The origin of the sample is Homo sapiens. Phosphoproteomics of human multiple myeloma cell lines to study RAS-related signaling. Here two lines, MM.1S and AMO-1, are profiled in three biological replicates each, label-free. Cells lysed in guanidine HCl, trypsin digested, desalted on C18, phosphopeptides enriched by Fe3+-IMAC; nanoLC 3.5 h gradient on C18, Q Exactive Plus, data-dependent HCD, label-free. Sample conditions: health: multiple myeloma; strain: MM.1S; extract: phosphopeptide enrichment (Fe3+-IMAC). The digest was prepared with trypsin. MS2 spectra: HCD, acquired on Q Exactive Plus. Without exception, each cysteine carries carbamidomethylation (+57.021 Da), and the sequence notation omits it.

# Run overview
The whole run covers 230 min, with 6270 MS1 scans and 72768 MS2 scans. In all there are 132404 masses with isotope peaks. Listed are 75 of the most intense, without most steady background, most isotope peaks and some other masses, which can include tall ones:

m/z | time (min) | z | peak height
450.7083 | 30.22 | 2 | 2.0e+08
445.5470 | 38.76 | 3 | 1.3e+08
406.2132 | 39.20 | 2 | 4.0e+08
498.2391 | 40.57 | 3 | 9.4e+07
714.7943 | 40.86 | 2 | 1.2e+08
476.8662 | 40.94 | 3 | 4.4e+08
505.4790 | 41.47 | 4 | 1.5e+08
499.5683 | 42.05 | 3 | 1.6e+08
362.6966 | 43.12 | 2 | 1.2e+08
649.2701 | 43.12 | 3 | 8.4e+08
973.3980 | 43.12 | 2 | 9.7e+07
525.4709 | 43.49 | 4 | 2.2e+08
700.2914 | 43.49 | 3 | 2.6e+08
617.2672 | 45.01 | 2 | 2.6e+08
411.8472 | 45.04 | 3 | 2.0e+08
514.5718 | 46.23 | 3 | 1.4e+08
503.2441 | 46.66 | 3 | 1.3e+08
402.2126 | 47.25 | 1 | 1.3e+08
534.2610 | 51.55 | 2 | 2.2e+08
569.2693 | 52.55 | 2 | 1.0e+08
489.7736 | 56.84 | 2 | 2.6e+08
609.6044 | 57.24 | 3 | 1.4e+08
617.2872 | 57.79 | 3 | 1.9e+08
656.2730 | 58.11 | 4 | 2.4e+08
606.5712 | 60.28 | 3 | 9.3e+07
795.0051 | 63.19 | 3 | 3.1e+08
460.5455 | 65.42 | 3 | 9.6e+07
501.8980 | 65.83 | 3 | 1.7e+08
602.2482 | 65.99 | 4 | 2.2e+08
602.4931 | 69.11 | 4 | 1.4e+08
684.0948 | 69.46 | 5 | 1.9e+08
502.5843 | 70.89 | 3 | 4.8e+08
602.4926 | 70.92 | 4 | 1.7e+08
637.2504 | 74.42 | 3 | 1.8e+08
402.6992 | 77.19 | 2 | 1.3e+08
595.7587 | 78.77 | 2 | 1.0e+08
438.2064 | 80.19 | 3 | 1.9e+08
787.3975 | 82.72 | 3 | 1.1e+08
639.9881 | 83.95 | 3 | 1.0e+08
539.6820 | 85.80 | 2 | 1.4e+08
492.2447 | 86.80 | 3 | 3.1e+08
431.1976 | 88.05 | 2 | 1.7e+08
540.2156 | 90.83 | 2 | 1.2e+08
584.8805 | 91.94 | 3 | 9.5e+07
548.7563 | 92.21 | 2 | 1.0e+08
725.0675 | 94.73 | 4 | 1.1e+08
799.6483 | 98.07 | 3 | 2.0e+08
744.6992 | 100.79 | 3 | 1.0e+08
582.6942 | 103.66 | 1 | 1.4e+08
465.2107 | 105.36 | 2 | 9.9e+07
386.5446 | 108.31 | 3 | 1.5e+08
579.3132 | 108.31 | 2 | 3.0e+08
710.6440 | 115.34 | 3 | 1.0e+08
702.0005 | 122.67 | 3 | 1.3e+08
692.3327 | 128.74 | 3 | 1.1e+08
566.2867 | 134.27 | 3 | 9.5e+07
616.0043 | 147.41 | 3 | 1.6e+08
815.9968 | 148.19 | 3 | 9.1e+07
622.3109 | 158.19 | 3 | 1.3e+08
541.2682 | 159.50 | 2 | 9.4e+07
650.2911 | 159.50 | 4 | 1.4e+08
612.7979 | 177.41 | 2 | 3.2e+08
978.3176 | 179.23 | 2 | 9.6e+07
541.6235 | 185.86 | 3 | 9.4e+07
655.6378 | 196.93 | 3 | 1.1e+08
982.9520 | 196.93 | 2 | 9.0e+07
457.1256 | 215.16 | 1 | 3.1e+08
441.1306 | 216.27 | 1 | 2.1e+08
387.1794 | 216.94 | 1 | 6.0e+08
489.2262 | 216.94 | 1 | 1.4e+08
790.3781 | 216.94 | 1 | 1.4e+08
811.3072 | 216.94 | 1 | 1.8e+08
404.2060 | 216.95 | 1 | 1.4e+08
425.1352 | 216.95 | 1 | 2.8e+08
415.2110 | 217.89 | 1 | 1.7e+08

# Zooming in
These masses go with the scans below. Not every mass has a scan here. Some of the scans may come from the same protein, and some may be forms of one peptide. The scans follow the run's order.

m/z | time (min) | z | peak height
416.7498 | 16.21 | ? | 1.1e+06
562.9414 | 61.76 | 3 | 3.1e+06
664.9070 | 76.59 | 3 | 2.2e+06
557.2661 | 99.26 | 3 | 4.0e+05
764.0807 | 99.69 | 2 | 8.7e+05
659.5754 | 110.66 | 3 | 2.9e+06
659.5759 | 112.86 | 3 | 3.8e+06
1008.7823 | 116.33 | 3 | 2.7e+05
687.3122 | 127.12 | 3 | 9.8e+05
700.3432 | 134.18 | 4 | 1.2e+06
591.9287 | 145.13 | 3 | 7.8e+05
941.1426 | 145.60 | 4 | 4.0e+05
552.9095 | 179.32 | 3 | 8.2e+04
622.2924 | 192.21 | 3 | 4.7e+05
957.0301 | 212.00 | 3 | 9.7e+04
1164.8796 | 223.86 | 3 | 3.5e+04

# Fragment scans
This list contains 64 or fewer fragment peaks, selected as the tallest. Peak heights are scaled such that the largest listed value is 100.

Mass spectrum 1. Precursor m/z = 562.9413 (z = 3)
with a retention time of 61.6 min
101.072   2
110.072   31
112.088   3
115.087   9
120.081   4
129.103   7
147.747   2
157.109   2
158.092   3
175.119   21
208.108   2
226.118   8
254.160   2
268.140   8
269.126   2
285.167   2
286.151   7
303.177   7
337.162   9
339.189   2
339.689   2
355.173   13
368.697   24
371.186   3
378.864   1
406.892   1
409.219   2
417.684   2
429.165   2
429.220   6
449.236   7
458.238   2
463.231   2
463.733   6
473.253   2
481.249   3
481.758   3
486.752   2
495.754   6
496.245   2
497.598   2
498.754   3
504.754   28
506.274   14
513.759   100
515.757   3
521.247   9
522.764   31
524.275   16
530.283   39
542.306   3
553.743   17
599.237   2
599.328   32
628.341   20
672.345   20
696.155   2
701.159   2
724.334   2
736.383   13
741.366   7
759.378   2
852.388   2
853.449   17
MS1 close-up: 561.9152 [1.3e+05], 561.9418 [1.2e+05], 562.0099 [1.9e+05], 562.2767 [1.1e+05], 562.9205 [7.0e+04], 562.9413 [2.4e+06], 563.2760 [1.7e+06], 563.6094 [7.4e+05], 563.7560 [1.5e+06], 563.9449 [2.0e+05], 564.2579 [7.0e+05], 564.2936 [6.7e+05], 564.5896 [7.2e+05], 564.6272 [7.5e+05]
Sequence: QRLTEPQHGLGS(ph)QR
Estimated confidence: almost certain, 99%
Could also be: nothing close
Source protein: Stromal interaction molecule 1 (STIM1, Q13586)
Fragment annotation: [(175.119, "y1"), (303.177, "y2"), (417.684, "y7++"), (285.167, "b2"), (628.341, "b5"), (853.449, "b7"), (495.754, "b8++"), (524.275, "b9++"), (157.109, "y1-H2O"), (158.092, "y1-NH3"), (286.151, "y2-NH3"), (429.220, "y4-H3PO4"), (542.306, "y5-H3PO4"), (599.328, "y6-H3PO4"), (736.383, "y7-H3PO4"), (368.697, "y7-H3PO4++"), (481.249, "y9-H3PO4++"), (268.140, "b2-NH3"), (486.752, "b8-H2O++"), (515.757, "b9-NH3++"), (101.072, "a1"), (530.283, "prec-H3PO4+++"), (226.118, "int(PQ)"), (110.072, "immonium H"), (112.088, "immonium R-NH3")]

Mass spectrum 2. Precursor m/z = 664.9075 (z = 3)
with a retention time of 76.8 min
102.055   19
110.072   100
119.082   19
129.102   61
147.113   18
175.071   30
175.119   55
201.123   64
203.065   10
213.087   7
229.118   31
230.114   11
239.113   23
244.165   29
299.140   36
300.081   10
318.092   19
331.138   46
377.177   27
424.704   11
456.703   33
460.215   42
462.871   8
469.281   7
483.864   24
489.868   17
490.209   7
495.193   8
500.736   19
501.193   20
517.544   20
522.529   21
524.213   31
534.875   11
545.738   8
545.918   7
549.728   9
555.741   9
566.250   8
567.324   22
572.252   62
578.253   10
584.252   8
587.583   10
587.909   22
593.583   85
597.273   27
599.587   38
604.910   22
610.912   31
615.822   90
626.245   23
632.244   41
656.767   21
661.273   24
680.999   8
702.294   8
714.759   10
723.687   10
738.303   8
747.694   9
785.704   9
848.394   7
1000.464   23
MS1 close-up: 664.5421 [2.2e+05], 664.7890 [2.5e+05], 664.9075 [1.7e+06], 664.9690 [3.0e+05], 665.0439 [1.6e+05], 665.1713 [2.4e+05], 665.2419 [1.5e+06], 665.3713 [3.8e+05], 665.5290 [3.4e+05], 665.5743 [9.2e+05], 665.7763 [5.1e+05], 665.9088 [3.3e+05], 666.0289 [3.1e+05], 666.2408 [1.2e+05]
Sequence: DLTHSDSES(ph)S(ph)LHM(ox)SDR
Estimated confidence: less likely, 25%
Could also be: DLTHSDS(ph)ES(ph)SLHM(ox)SDR, less likely, 20%; DLTHS(ph)DSES(ph)SLHM(ox)SDR, less likely, 20%; DLTHSDS(ph)ESS(ph)LHM(ox)SDR, less likely, 10%; something unlisted, less likely, 25%
The site of the modification is ambiguous.
Source protein: Stromal interaction molecule 1 (STIM1, Q13586), if the peptide is right
Fragment annotation (best match): [(175.119, "y1"), (377.177, "y3"), (524.213, "y4"), (661.273, "y5"), (331.138, "y5++"), (229.118, "b2"), (460.215, "y4-CH4SO"), (597.273, "y5-CH4SO"), (299.140, "y5-CH4SO++"), (714.759, "y12-H3PO4++"), (738.303, "b7-H2O"), (201.123, "a2"), (632.244, "prec-H3PO4+++"), (102.055, "immonium E"), (110.072, "immonium H")]

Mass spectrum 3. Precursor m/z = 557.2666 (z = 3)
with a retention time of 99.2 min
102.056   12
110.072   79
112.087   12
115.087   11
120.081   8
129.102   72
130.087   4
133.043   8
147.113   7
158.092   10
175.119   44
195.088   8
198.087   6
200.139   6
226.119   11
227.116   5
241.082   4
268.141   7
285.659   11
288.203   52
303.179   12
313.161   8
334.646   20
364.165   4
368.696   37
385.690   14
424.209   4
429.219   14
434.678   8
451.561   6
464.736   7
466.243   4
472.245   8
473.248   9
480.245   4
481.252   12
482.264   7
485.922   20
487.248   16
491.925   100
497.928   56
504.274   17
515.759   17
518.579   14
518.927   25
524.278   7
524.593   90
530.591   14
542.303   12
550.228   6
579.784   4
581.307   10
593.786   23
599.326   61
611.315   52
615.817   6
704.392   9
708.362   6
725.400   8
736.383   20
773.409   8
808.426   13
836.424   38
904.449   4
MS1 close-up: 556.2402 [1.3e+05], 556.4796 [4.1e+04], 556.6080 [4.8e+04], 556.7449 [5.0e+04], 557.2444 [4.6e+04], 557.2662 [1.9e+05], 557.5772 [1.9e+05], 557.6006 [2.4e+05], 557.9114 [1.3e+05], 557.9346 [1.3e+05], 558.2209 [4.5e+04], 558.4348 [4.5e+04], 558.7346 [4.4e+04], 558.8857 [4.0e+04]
Relative to scan 1, this peptide measures about 17.02 Da lighter. Shared peaks include that scan's y1 and y2. Shifted by that mass, divided by the ion's charge: scan 1's b2 to 268.141, b5 to 611.315, b7 to 836.424, b8++ to 487.248, b9++ to 515.759.
Sequence: (pyro)-QRLTEPQHGLGS(ph)QR
Estimated confidence: almost certain, 99%
Could also be: nothing close
Source protein: Stromal interaction molecule 1 (STIM1, Q13586)
Fragment annotation: [(175.119, "y1"), (303.179, "y2"), (268.141, "b2"), (482.264, "b4"), (611.315, "b5"), (708.362, "b6"), (836.424, "b7"), (487.248, "b8++"), (515.759, "b9++"), (158.092, "y1-NH3"), (429.219, "y4-H3PO4"), (542.303, "y5-H3PO4"), (599.326, "y6-H3PO4"), (736.383, "y7-H3PO4"), (368.696, "y7-H3PO4++"), (481.252, "y9-H3PO4++"), (808.426, "a7"), (102.056, "immonium E"), (110.072, "immonium H"), (112.087, "immonium R-NH3")]

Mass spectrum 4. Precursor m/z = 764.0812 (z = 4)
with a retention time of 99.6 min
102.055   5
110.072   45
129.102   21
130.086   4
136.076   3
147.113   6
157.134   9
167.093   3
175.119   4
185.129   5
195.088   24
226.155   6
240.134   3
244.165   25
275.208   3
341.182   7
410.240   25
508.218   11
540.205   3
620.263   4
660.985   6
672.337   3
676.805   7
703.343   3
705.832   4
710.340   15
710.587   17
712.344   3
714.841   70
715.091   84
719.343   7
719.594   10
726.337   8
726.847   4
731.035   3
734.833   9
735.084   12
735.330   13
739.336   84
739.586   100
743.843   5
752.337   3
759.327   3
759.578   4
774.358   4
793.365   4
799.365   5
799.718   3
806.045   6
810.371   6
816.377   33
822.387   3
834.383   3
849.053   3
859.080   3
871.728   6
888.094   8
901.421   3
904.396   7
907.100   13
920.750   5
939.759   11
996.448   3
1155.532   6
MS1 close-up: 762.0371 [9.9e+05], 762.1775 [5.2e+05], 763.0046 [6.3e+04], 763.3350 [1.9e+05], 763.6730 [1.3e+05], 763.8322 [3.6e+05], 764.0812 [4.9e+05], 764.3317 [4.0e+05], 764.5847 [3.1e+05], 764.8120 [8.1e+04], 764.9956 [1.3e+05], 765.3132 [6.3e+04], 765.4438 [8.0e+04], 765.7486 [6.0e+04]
Sequence: HGSEEARPQSCLVGSATGRPGGEGS(ph)PS(ph)PK selected as M+1
Estimated confidence: about even, 50%
Could also be: HGSEEARPQSCLVGS(ph)ATGRPGGEGSPS(ph)PK selected as M+1, less likely, 30%; HGSEEARPQSCLVGSAT(ph)GRPGGEGSPS(ph)PK selected as M+1, less likely, 10%
The site of the modification is ambiguous.
Source protein: Serine/threonine-protein kinase PAK 6 (PAK6, Q9NQU5)
Fragment annotation (best match): [(147.113, "y1"), (244.165, "y2"), (508.218, "y4"), (195.088, "b2"), (540.205, "b5"), (620.263, "b11++"), (676.805, "b12++"), (726.337, "b13++"), (660.985, "b19+++"), (712.344, "b21+++"), (774.358, "b23+++"), (793.365, "b24+++"), (129.102, "y1-H2O"), (130.086, "y1-NH3"), (226.155, "y2-H2O"), (410.240, "y4-H3PO4"), (752.337, "y16-H3PO4++"), (904.396, "b18-NH3++"), (167.093, "a2"), (739.336, "prec-H3PO4++++"), (759.327, "prec-H2O++++"), (759.578, "prec-NH3++++"), (102.055, "immonium E"), (110.072, "immonium H"), (739.586, "prec-H3PO4++++ isotope")]

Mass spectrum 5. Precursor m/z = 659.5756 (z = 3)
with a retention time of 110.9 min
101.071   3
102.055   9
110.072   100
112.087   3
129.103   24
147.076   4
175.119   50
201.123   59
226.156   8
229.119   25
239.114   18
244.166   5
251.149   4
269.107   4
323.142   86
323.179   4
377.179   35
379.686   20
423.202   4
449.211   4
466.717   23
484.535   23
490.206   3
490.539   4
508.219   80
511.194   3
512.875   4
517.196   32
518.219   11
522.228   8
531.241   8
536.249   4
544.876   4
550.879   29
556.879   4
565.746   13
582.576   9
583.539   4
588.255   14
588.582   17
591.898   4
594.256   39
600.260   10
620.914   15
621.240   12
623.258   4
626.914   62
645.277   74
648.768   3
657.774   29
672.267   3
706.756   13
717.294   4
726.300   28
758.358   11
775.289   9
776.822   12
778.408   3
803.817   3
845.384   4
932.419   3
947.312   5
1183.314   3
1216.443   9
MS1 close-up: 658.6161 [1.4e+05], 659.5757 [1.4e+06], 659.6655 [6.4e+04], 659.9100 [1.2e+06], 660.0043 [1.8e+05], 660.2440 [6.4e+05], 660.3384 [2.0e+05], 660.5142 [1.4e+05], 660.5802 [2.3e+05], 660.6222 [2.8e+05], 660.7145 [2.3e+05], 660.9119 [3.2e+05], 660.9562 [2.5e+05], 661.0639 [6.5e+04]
Sequence: DLTHS(ph)DS(ph)ESSLHMSDR
Estimated confidence: almost certain, 98%
Could also be: nothing close
Source protein: Stromal interaction molecule 1 (STIM1, Q13586)
Fragment annotation: [(175.119, "y1"), (377.179, "y3"), (508.219, "y4"), (645.277, "y5"), (323.142, "y5++"), (758.358, "y6"), (379.686, "y6++"), (423.202, "y7++"), (932.419, "y8"), (466.717, "y8++"), (531.241, "y9++"), (583.539, "y14+++"), (229.119, "b2"), (490.206, "y4-H2O"), (522.228, "y9-H2O++"), (565.746, "y10-H3PO4++"), (623.258, "y11-H3PO4++"), (706.756, "y12-H3PO4++"), (775.289, "y13-H3PO4++"), (449.211, "b4-H2O"), (536.249, "b5-H3PO4"), (947.312, "b8-H3PO4"), (201.123, "a2"), (626.914, "prec-H3PO4+++"), (239.114, "int(TH)"), (251.149, "int(LH)"), (269.107, "int(HM)"), (102.055, "immonium E"), (110.072, "immonium H"), (112.087, "immonium R-NH3")]

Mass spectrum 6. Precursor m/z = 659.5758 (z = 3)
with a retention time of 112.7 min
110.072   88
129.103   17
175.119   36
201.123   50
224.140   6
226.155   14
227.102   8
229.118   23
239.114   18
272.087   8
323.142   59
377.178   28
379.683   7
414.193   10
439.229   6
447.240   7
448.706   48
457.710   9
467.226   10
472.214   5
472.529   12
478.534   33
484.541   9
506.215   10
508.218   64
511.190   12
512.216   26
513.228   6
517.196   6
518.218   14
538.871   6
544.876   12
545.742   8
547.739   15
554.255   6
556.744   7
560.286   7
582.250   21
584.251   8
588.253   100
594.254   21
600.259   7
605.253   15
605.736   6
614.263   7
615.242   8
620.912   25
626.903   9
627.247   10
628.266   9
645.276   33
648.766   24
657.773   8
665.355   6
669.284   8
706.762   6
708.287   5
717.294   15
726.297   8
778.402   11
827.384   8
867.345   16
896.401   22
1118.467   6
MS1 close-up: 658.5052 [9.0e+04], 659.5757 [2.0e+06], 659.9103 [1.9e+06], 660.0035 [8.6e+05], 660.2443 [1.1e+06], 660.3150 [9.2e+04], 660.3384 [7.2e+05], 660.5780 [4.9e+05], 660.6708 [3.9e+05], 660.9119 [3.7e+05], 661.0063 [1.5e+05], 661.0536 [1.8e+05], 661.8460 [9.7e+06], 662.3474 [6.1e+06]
The same precursor as scan 5, but 2 min later. A modification may sit on another residue here, which would move the fragments between the two sites. Shared peaks include scan 5's b2, y1, y3, y4, y5, y5++ and y6++.
Sequence: DLTHSDS(ph)ESS(ph)LHMSDR
Estimated confidence: highly likely, 85%
Could also be: DLTHSDSES(ph)S(ph)LHMSDR, less likely, 10%
The site of the modification is ambiguous.
Source protein: Stromal interaction molecule 1 (STIM1, Q13586)
Fragment annotation (best match): [(175.119, "y1"), (377.178, "y3"), (508.218, "y4"), (645.276, "y5"), (323.142, "y5++"), (379.683, "y6++"), (229.118, "b2"), (467.226, "b4"), (554.255, "b5"), (669.284, "b6"), (827.384, "y7-H3PO4"), (414.193, "y7-H3PO4++"), (457.710, "y8-H3PO4++"), (605.736, "y10-H3PO4++"), (706.762, "y12-H3PO4++"), (867.345, "b8-H3PO4"), (201.123, "a2"), (439.229, "a4"), (239.114, "int(TH)"), (110.072, "immonium H")]

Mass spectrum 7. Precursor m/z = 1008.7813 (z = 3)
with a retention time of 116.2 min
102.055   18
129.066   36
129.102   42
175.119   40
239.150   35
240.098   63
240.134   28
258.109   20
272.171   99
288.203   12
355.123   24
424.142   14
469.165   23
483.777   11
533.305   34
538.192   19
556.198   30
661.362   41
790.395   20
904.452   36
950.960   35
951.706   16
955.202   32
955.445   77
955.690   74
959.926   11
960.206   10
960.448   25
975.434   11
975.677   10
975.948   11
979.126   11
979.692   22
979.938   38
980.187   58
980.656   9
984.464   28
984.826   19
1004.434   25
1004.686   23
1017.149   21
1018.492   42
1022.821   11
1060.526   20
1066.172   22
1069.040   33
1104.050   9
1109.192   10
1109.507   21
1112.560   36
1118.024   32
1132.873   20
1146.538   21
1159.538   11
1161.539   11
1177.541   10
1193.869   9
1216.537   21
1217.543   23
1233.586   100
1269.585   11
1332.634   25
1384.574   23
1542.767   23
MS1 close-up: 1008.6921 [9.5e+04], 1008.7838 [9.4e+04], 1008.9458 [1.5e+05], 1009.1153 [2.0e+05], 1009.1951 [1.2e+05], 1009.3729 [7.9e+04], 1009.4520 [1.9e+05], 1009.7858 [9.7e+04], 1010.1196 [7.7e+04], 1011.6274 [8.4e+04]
Sequence: EQDNSESPNGRTS(ph)PLVSQNNEQGSTLR
Estimated confidence: highly likely, 85%
Could also be: EQDNSESPNGRT(ph)SPLVSQNNEQGSTLR, less likely, 10%
The site of the modification is ambiguous.
Source protein: Probable JmjC domain-containing histone demethylation protein 2C (JMJD1C, Q15652)
Fragment annotation (best match): [(175.119, "y1"), (288.203, "y2"), (533.305, "y5"), (661.362, "y6"), (790.395, "y7"), (904.452, "y8"), (1018.492, "y9"), (1146.538, "y10"), (1233.586, "y11"), (1332.634, "y12"), (1542.767, "y14"), (1118.024, "y20++"), (1161.539, "y21++"), (1269.585, "y23++"), (258.109, "b2"), (1216.537, "y11-NH3"), (1069.040, "y20-H3PO4++"), (1109.507, "y20-NH3++"), (1112.560, "y21-H3PO4++"), (1217.543, "y22-NH3++"), (240.098, "b2-H2O"), (355.123, "b3-H2O"), (469.165, "b4-H2O"), (556.198, "b5-H2O"), (1384.574, "b13-H3PO4"), (102.055, "a1")]

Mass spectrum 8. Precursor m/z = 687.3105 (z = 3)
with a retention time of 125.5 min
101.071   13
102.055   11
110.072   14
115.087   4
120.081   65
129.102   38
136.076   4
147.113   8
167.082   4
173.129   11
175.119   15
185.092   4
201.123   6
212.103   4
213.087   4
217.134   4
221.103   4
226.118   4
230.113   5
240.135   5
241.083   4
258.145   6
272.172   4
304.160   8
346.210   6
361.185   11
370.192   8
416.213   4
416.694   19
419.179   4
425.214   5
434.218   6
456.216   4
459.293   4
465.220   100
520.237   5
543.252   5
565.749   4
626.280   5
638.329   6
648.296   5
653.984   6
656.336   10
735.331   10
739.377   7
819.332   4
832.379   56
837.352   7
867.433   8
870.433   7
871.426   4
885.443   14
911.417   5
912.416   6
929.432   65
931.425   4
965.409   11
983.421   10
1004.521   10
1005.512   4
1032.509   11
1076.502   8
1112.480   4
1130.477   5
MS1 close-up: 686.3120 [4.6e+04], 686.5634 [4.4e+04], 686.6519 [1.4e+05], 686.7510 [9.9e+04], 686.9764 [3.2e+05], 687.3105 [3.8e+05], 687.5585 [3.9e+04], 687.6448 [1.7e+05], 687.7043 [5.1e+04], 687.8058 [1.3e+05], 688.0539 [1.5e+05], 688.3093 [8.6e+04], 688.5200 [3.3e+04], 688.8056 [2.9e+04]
Sequence: ERTSS(ph)LTQFPPSQSEER selected as M+1
Estimated confidence: about even, 45%
Could also be: ERTS(ph)SLTQFPPSQSEER selected as M+1, less likely, 35%; ERT(ph)SSLTQFPPSQSEER selected as M+1, less likely, 15%
The site of the modification is ambiguous.
Source protein: Ran-binding protein 3 (RANBP3, Q9H6Z4)
Fragment annotation (best match): [(175.119, "y1"), (304.160, "y2"), (520.237, "y4"), (648.296, "y5"), (735.331, "y6"), (832.379, "y7"), (416.694, "y7++"), (929.432, "y8"), (465.220, "y8++"), (1076.502, "y9"), (983.421, "b8"), (565.749, "b9++"), (911.417, "y8-H2O"), (456.216, "b4-H2O"), (543.252, "b5-H3PO4"), (656.336, "b6-H3PO4"), (837.352, "b7-H2O"), (419.179, "b7-H2O++"), (885.443, "b8-H3PO4"), (965.409, "b8-H2O"), (1032.509, "b9-H3PO4"), (1112.480, "b9-H2O"), (102.055, "a1"), (167.082, "int(PS-H2O)"), (185.092, "int(PS)"), (212.103, "int(TQ-H2O)"), (230.113, "int(TQ)"), (626.280, "int(PPSQSE)"), (101.071, "immonium Q"), (120.081, "immonium F"), (912.416, "y8-H2O isotope")]

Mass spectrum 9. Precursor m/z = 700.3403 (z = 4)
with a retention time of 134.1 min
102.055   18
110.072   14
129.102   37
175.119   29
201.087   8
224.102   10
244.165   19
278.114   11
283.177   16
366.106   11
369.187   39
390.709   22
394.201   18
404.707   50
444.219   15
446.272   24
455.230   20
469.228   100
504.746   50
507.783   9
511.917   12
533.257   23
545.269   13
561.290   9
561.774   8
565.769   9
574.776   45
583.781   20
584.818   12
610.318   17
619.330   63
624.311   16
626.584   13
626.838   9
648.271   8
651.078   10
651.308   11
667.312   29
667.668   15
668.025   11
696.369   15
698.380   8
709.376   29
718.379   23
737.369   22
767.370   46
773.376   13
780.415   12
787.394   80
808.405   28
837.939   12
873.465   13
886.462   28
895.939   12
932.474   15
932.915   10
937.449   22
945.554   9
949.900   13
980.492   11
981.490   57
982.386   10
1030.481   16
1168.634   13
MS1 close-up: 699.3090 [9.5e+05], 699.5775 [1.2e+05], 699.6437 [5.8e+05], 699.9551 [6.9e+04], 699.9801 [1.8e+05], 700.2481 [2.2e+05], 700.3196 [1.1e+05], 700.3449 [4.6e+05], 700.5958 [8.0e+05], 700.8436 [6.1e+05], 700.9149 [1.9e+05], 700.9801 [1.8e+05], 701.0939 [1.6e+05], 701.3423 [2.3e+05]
Sequence: HRELSGGAEAGTVPTS(ph)PGKVPEDSLAR
Estimated confidence: highly likely, 95%
Could also be: nothing close
Source protein: Ras GTPase-activating protein 4 (RASA4, O43374) (or a close relative)
Fragment annotation: [(175.119, "y1"), (446.272, "y4"), (787.394, "y7"), (394.201, "y7++"), (886.462, "y8"), (507.783, "y9++"), (1168.634, "y11"), (584.818, "y11++"), (767.370, "y14++"), (511.917, "y14+++"), (895.939, "y17++"), (737.369, "b7"), (369.187, "b7++"), (808.405, "b8"), (404.707, "b8++"), (937.449, "b9"), (469.228, "b9++"), (504.746, "b10++"), (533.257, "b11++"), (583.781, "b12++"), (619.330, "y12-H3PO4++"), (718.379, "y14-H3PO4++"), (574.776, "b12-H2O++"), (624.311, "b13-H2O++"), (709.376, "a7"), (780.415, "a8"), (201.087, "int(AE)"), (283.177, "int(PGK)"), (366.106, "int(PTS(ph))"), (648.271, "int(PTS(ph)PGK)"), (102.055, "immonium E"), (110.072, "immonium H")]

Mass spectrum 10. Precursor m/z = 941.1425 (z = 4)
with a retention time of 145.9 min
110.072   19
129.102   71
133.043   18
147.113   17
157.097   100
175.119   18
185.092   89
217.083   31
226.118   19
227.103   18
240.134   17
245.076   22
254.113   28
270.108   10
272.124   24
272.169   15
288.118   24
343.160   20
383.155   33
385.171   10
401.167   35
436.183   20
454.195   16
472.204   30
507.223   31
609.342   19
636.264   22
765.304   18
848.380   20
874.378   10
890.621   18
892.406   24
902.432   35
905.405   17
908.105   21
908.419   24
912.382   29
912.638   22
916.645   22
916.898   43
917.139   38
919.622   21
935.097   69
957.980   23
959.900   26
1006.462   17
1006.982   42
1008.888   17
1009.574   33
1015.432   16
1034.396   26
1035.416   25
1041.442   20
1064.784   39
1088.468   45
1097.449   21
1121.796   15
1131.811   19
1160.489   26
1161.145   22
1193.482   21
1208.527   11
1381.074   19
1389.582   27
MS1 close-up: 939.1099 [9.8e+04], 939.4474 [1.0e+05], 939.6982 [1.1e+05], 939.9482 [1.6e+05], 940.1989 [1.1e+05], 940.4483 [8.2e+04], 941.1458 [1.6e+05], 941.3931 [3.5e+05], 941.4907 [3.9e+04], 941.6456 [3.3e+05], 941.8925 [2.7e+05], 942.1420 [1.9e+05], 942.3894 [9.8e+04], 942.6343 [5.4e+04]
Sequence: SPSEAADEVCALEEKEPQKNESSNAS(ph)EEEACEK
Estimated confidence: more likely than not, 70%
Could also be: SPSEAADEVCALEEKEPQKNESS(ph)NASEEEACEK, less likely, 10%; SPSEAADEVCALEEKEPQKNES(ph)SNASEEEACEK, less likely, 10%
The site of the modification is ambiguous.
Source protein: Ran-binding protein 3 (RANBP3, Q9H6Z4)
Fragment annotation (best match): [(147.113, "y1"), (436.183, "y3"), (507.223, "y4"), (254.113, "y4++"), (636.264, "y5"), (765.304, "y6"), (383.155, "y6++"), (1008.888, "y17++"), (1035.416, "y26+++"), (1097.449, "y28+++"), (185.092, "b2"), (272.124, "b3"), (401.167, "b4"), (472.204, "b5"), (129.102, "y1-H2O"), (1034.396, "y9-H3PO4"), (959.900, "y17-H3PO4++"), (1088.468, "y19-H3PO4++"), (1193.482, "y20-NH3++"), (1389.582, "y24-H3PO4++"), (454.195, "b5-H2O"), (157.097, "a2"), (916.645, "prec-H3PO4++++"), (217.083, "int(SE)"), (226.118, "int(PQ)"), (227.103, "int(EP)"), (245.076, "int(DE)"), (270.108, "int(SEA-H2O)"), (288.118, "int(SEA)"), (385.171, "int(PSEA)"), (133.043, "immonium C(cam)"), (916.898, "prec-H3PO4++++ isotope")]

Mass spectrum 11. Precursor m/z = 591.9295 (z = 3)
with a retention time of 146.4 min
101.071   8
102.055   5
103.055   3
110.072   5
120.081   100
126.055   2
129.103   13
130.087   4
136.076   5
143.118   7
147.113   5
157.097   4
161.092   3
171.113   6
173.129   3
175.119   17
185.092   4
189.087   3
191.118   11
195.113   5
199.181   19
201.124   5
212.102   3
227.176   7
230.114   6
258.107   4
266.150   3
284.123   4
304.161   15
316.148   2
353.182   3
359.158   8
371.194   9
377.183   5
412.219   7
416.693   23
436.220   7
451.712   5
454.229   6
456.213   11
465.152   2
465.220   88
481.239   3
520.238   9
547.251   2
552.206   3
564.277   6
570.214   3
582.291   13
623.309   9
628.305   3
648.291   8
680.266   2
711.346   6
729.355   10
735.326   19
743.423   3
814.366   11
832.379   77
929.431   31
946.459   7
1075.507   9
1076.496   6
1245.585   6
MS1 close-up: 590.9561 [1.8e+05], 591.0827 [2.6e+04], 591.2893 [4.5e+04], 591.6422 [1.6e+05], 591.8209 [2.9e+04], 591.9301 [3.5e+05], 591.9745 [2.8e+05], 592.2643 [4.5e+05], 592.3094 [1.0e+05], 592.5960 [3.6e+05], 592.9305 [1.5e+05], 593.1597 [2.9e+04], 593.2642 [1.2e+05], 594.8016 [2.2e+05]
Sequence: TSS(ph)LTQFPPSQSEER
Estimated confidence: highly likely, 85%
Could also be: TS(ph)SLTQFPPSQSEER, less likely, 5%
The site of the modification is ambiguous.
Source protein: Ran-binding protein 3 (RANBP3, Q9H6Z4)
Fragment annotation (best match): [(175.119, "y1"), (304.161, "y2"), (520.238, "y4"), (648.291, "y5"), (735.326, "y6"), (832.379, "y7"), (416.693, "y7++"), (929.431, "y8"), (465.220, "y8++"), (1076.496, "y9"), (189.087, "b2"), (570.214, "b5"), (359.158, "y6-H2O++"), (814.366, "y7-H2O"), (456.213, "y8-H2O++"), (258.107, "b3-H3PO4"), (371.194, "b4-H3PO4"), (552.206, "b5-H2O"), (680.266, "b6-H2O"), (161.092, "a2"), (157.097, "int(PS-CO)"), (185.092, "int(PS)"), (195.113, "int(PP)"), (212.102, "int(TQ-H2O)"), (230.114, "int(TQ)"), (377.183, "int(TQF)"), (101.071, "immonium Q"), (102.055, "immonium E"), (120.081, "immonium F")]

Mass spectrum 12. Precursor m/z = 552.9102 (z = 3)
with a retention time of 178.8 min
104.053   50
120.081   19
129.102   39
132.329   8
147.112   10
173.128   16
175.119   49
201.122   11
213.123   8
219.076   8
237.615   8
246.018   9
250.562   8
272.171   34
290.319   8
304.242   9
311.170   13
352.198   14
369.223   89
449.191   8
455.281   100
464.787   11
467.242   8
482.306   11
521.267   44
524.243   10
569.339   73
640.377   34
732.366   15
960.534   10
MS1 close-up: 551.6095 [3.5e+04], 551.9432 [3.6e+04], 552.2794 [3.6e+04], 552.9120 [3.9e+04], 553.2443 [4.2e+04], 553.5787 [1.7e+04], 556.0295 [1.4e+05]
Sequence: SS(ph)SLQGMDMASLPPR
Estimated confidence: less likely, 30%
Could also be: S(ph)SSLQGMDMASLPPR, less likely, 30%; SSS(ph)LQGMDMASLPPR, less likely, 25%
The site of the modification is ambiguous.
Source protein: pre-mRNA 3' end processing protein WDR33 (WDR33, Q9C0J8)
Fragment annotation (best match): [(175.119, "y1"), (272.171, "y2"), (369.223, "y3"), (482.306, "y4"), (569.339, "y5"), (640.377, "y6"), (352.198, "y3-NH3"), (173.128, "int(SL-CO)"), (201.122, "int(SL)"), (104.053, "immonium M")]

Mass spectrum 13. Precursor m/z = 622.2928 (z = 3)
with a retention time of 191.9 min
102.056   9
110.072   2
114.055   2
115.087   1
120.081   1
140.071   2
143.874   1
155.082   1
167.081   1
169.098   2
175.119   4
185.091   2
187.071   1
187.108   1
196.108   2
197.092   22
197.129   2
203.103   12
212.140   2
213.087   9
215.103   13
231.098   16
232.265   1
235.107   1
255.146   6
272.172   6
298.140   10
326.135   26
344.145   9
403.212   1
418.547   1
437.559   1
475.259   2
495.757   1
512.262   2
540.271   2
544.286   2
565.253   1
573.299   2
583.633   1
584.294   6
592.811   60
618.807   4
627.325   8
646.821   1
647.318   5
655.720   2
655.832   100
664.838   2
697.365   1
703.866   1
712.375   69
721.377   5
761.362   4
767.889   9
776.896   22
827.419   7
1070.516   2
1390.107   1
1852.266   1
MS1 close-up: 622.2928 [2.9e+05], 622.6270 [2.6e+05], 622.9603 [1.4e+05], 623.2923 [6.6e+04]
Sequence: (ac)-ATEIGS(ph)PPRFFHMPR
Estimated confidence: almost certain, 99%
Could also be: nothing close
Source protein: pre-mRNA 3' end processing protein WDR33 (WDR33, Q9C0J8)
Fragment annotation: [(175.119, "y1"), (272.172, "y2"), (403.212, "y3"), (540.271, "y4"), (495.757, "y7++"), (544.286, "y8++"), (592.811, "y9++"), (761.362, "y12++"), (114.055, "b1"), (215.103, "b2"), (344.145, "b3"), (255.146, "y2-NH3"), (584.294, "y9-NH3++"), (627.325, "y10-H3PO4++"), (655.832, "y11-H3PO4++"), (712.375, "y12-H3PO4++"), (776.896, "y13-H3PO4++"), (827.419, "y14-H3PO4++"), (197.092, "b2-H2O"), (326.135, "b3-H2O"), (187.108, "a2"), (203.103, "int(TE-CO)"), (213.087, "int(TE-H2O)"), (231.098, "int(TE)"), (102.056, "immonium E"), (110.072, "immonium H"), (120.081, "immonium F")]

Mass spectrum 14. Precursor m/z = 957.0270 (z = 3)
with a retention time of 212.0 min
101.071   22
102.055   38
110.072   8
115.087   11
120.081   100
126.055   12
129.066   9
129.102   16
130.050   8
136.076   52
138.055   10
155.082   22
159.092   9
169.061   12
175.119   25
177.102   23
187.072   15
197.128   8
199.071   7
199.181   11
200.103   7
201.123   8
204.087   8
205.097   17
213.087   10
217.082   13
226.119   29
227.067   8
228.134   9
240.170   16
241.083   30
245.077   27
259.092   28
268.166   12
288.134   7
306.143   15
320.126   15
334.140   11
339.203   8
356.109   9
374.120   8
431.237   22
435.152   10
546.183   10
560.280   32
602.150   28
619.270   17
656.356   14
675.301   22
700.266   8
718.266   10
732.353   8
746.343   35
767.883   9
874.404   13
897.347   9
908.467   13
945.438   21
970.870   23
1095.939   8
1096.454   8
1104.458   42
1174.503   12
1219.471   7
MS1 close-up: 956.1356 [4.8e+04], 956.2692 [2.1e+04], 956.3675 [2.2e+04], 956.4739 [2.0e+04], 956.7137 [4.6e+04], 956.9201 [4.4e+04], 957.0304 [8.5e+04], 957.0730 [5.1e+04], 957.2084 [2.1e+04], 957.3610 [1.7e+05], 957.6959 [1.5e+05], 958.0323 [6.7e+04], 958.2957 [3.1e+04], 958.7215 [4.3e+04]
Sequence: S(ph)GFDDPGIFYSDS(ph)FGGDAQADEGQAR
Estimated confidence: about even, 45%
Could also be: S(ph)GFDDPGIFYS(ph)DSFGGDAQADEGQAR, less likely, 30%; S(ph)GFDDPGIFY(ph)SDSFGGDAQADEGQAR, less likely, 10%; something unlisted, less likely, 15%
The site of the modification is ambiguous.
Source protein: DNA replication licensing factor MCM5 (MCM5, P33992)
Fragment annotation (best match): [(175.119, "y1"), (431.237, "y4"), (560.280, "y5"), (675.301, "y6"), (746.343, "y7"), (874.404, "y8"), (945.438, "y9"), (1174.503, "y12"), (602.150, "b5"), (268.166, "int(PGI)"), (320.126, "int(GFD)"), (435.152, "int(GFDD)"), (101.071, "immonium Q"), (102.055, "immonium E"), (120.081, "immonium F"), (136.076, "immonium Y")]

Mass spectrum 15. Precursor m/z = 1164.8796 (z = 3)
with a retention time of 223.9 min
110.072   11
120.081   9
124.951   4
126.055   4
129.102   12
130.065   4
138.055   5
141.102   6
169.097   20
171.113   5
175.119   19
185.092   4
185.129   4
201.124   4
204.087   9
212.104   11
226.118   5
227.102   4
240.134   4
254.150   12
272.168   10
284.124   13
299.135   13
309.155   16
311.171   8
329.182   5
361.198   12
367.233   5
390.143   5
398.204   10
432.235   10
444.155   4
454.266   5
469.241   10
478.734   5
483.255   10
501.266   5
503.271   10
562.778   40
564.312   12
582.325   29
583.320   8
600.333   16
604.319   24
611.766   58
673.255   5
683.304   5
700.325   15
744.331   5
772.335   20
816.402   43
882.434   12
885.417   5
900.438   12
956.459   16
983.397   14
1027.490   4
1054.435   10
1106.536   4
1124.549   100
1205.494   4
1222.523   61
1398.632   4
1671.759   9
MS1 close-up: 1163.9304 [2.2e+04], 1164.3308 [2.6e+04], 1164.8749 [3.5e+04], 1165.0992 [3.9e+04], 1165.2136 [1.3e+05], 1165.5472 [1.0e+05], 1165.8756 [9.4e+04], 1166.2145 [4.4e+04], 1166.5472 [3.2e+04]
Sequence: ALSQTVPSSGTNGVSLPADCTGAVPAAS(ph)PDTAAWR
Estimated confidence: highly likely, 90%
Could also be: nothing close
Source protein: Ran-binding protein 3 (RANBP3, Q9H6Z4)
Fragment annotation: [(175.119, "y1"), (361.198, "y2"), (432.235, "y3"), (503.271, "y4"), (604.319, "y5"), (816.402, "y7"), (983.397, "y8"), (1054.435, "y9"), (1222.523, "y11"), (611.766, "y11++"), (185.129, "b2"), (501.266, "b5"), (600.333, "b6"), (885.417, "y8-H3PO4"), (956.459, "y9-H3PO4"), (478.734, "y9-H3PO4++"), (1027.490, "y10-H3PO4"), (1124.549, "y11-H3PO4"), (1205.494, "y11-NH3"), (562.778, "y11-H3PO4++"), (254.150, "b3-H2O"), (483.255, "b5-H2O"), (582.325, "b6-H2O"), (141.102, "int(PA-CO)"), (169.097, "int(PA)"), (171.113, "int(AV)"), (185.092, "int(PS)"), (201.124, "int(LS)"), (240.134, "int(PAA)"), (284.124, "int(PAD)"), (311.171, "int(LSQ-H2O)"), (329.182, "int(LSQ)"), (390.143, "int(CTGA)"), (444.155, "int(PADC)")]

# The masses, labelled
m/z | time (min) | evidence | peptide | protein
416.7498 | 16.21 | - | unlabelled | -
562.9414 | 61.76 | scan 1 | QRLTEPQHGLGS(ph)QR | STIM1
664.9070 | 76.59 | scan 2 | DLTHSDSES(ph)S(ph)LHM(ox)SDR (only a guess) | STIM1, if the peptide is right
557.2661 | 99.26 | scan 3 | (pyro)-QRLTEPQHGLGS(ph)QR | STIM1
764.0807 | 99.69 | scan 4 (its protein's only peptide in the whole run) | HGSEEARPQSCLVGSATGRPGGEGS(ph)PS(ph)PK selected as M+1 (site uncertain) | PAK6 (rests on one peptide)
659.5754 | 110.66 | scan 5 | DLTHS(ph)DS(ph)ESSLHMSDR | STIM1
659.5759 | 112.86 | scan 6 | DLTHSDS(ph)ESS(ph)LHMSDR (site uncertain) | STIM1
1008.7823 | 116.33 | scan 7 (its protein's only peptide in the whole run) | EQDNSESPNGRTS(ph)PLVSQNNEQGSTLR (site uncertain) | JMJD1C (rests on one peptide)
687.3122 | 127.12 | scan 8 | ERTSS(ph)LTQFPPSQSEER selected as M+1 (site uncertain) | RANBP3
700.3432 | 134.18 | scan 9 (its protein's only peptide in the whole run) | HRELSGGAEAGTVPTS(ph)PGKVPEDSLAR | RASA4 (or a close relative) (rests on one peptide)
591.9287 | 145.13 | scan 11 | TSS(ph)LTQFPPSQSEER (site uncertain) | RANBP3
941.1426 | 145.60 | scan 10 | SPSEAADEVCALEEKEPQKNESSNAS(ph)EEEACEK (site uncertain) | RANBP3
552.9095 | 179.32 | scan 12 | SS(ph)SLQGMDMASLPPR (site uncertain) | WDR33
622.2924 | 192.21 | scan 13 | (ac)-ATEIGS(ph)PPRFFHMPR | WDR33
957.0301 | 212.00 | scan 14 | S(ph)GFDDPGIFYSDS(ph)FGGDAQADEGQAR (site uncertain) | MCM5
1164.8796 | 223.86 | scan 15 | ALSQTVPSSGTNGVSLPADCTGAVPAAS(ph)PDTAAWR | RANBP3

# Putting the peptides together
- Scans 1, 3, 5 and 6: 2 peptides of Stromal interaction molecule 1 (STIM1, Q13586). These scans cover residues 501-530 of its 685 residues. Scan 2 may belong here too.
- Scans 8, 10, 11 and 15: 4 peptides of Ran-binding protein 3 (RANBP3, Q9H6Z4). These scans cover residues 122-138 and 184-251 of its 567 residues.
- Scans 12 and 13: 2 peptides of pre-mRNA 3' end processing protein WDR33 (WDR33, Q9C0J8). These scans cover residues 2-16 and 1217-1231 of its 1336 residues.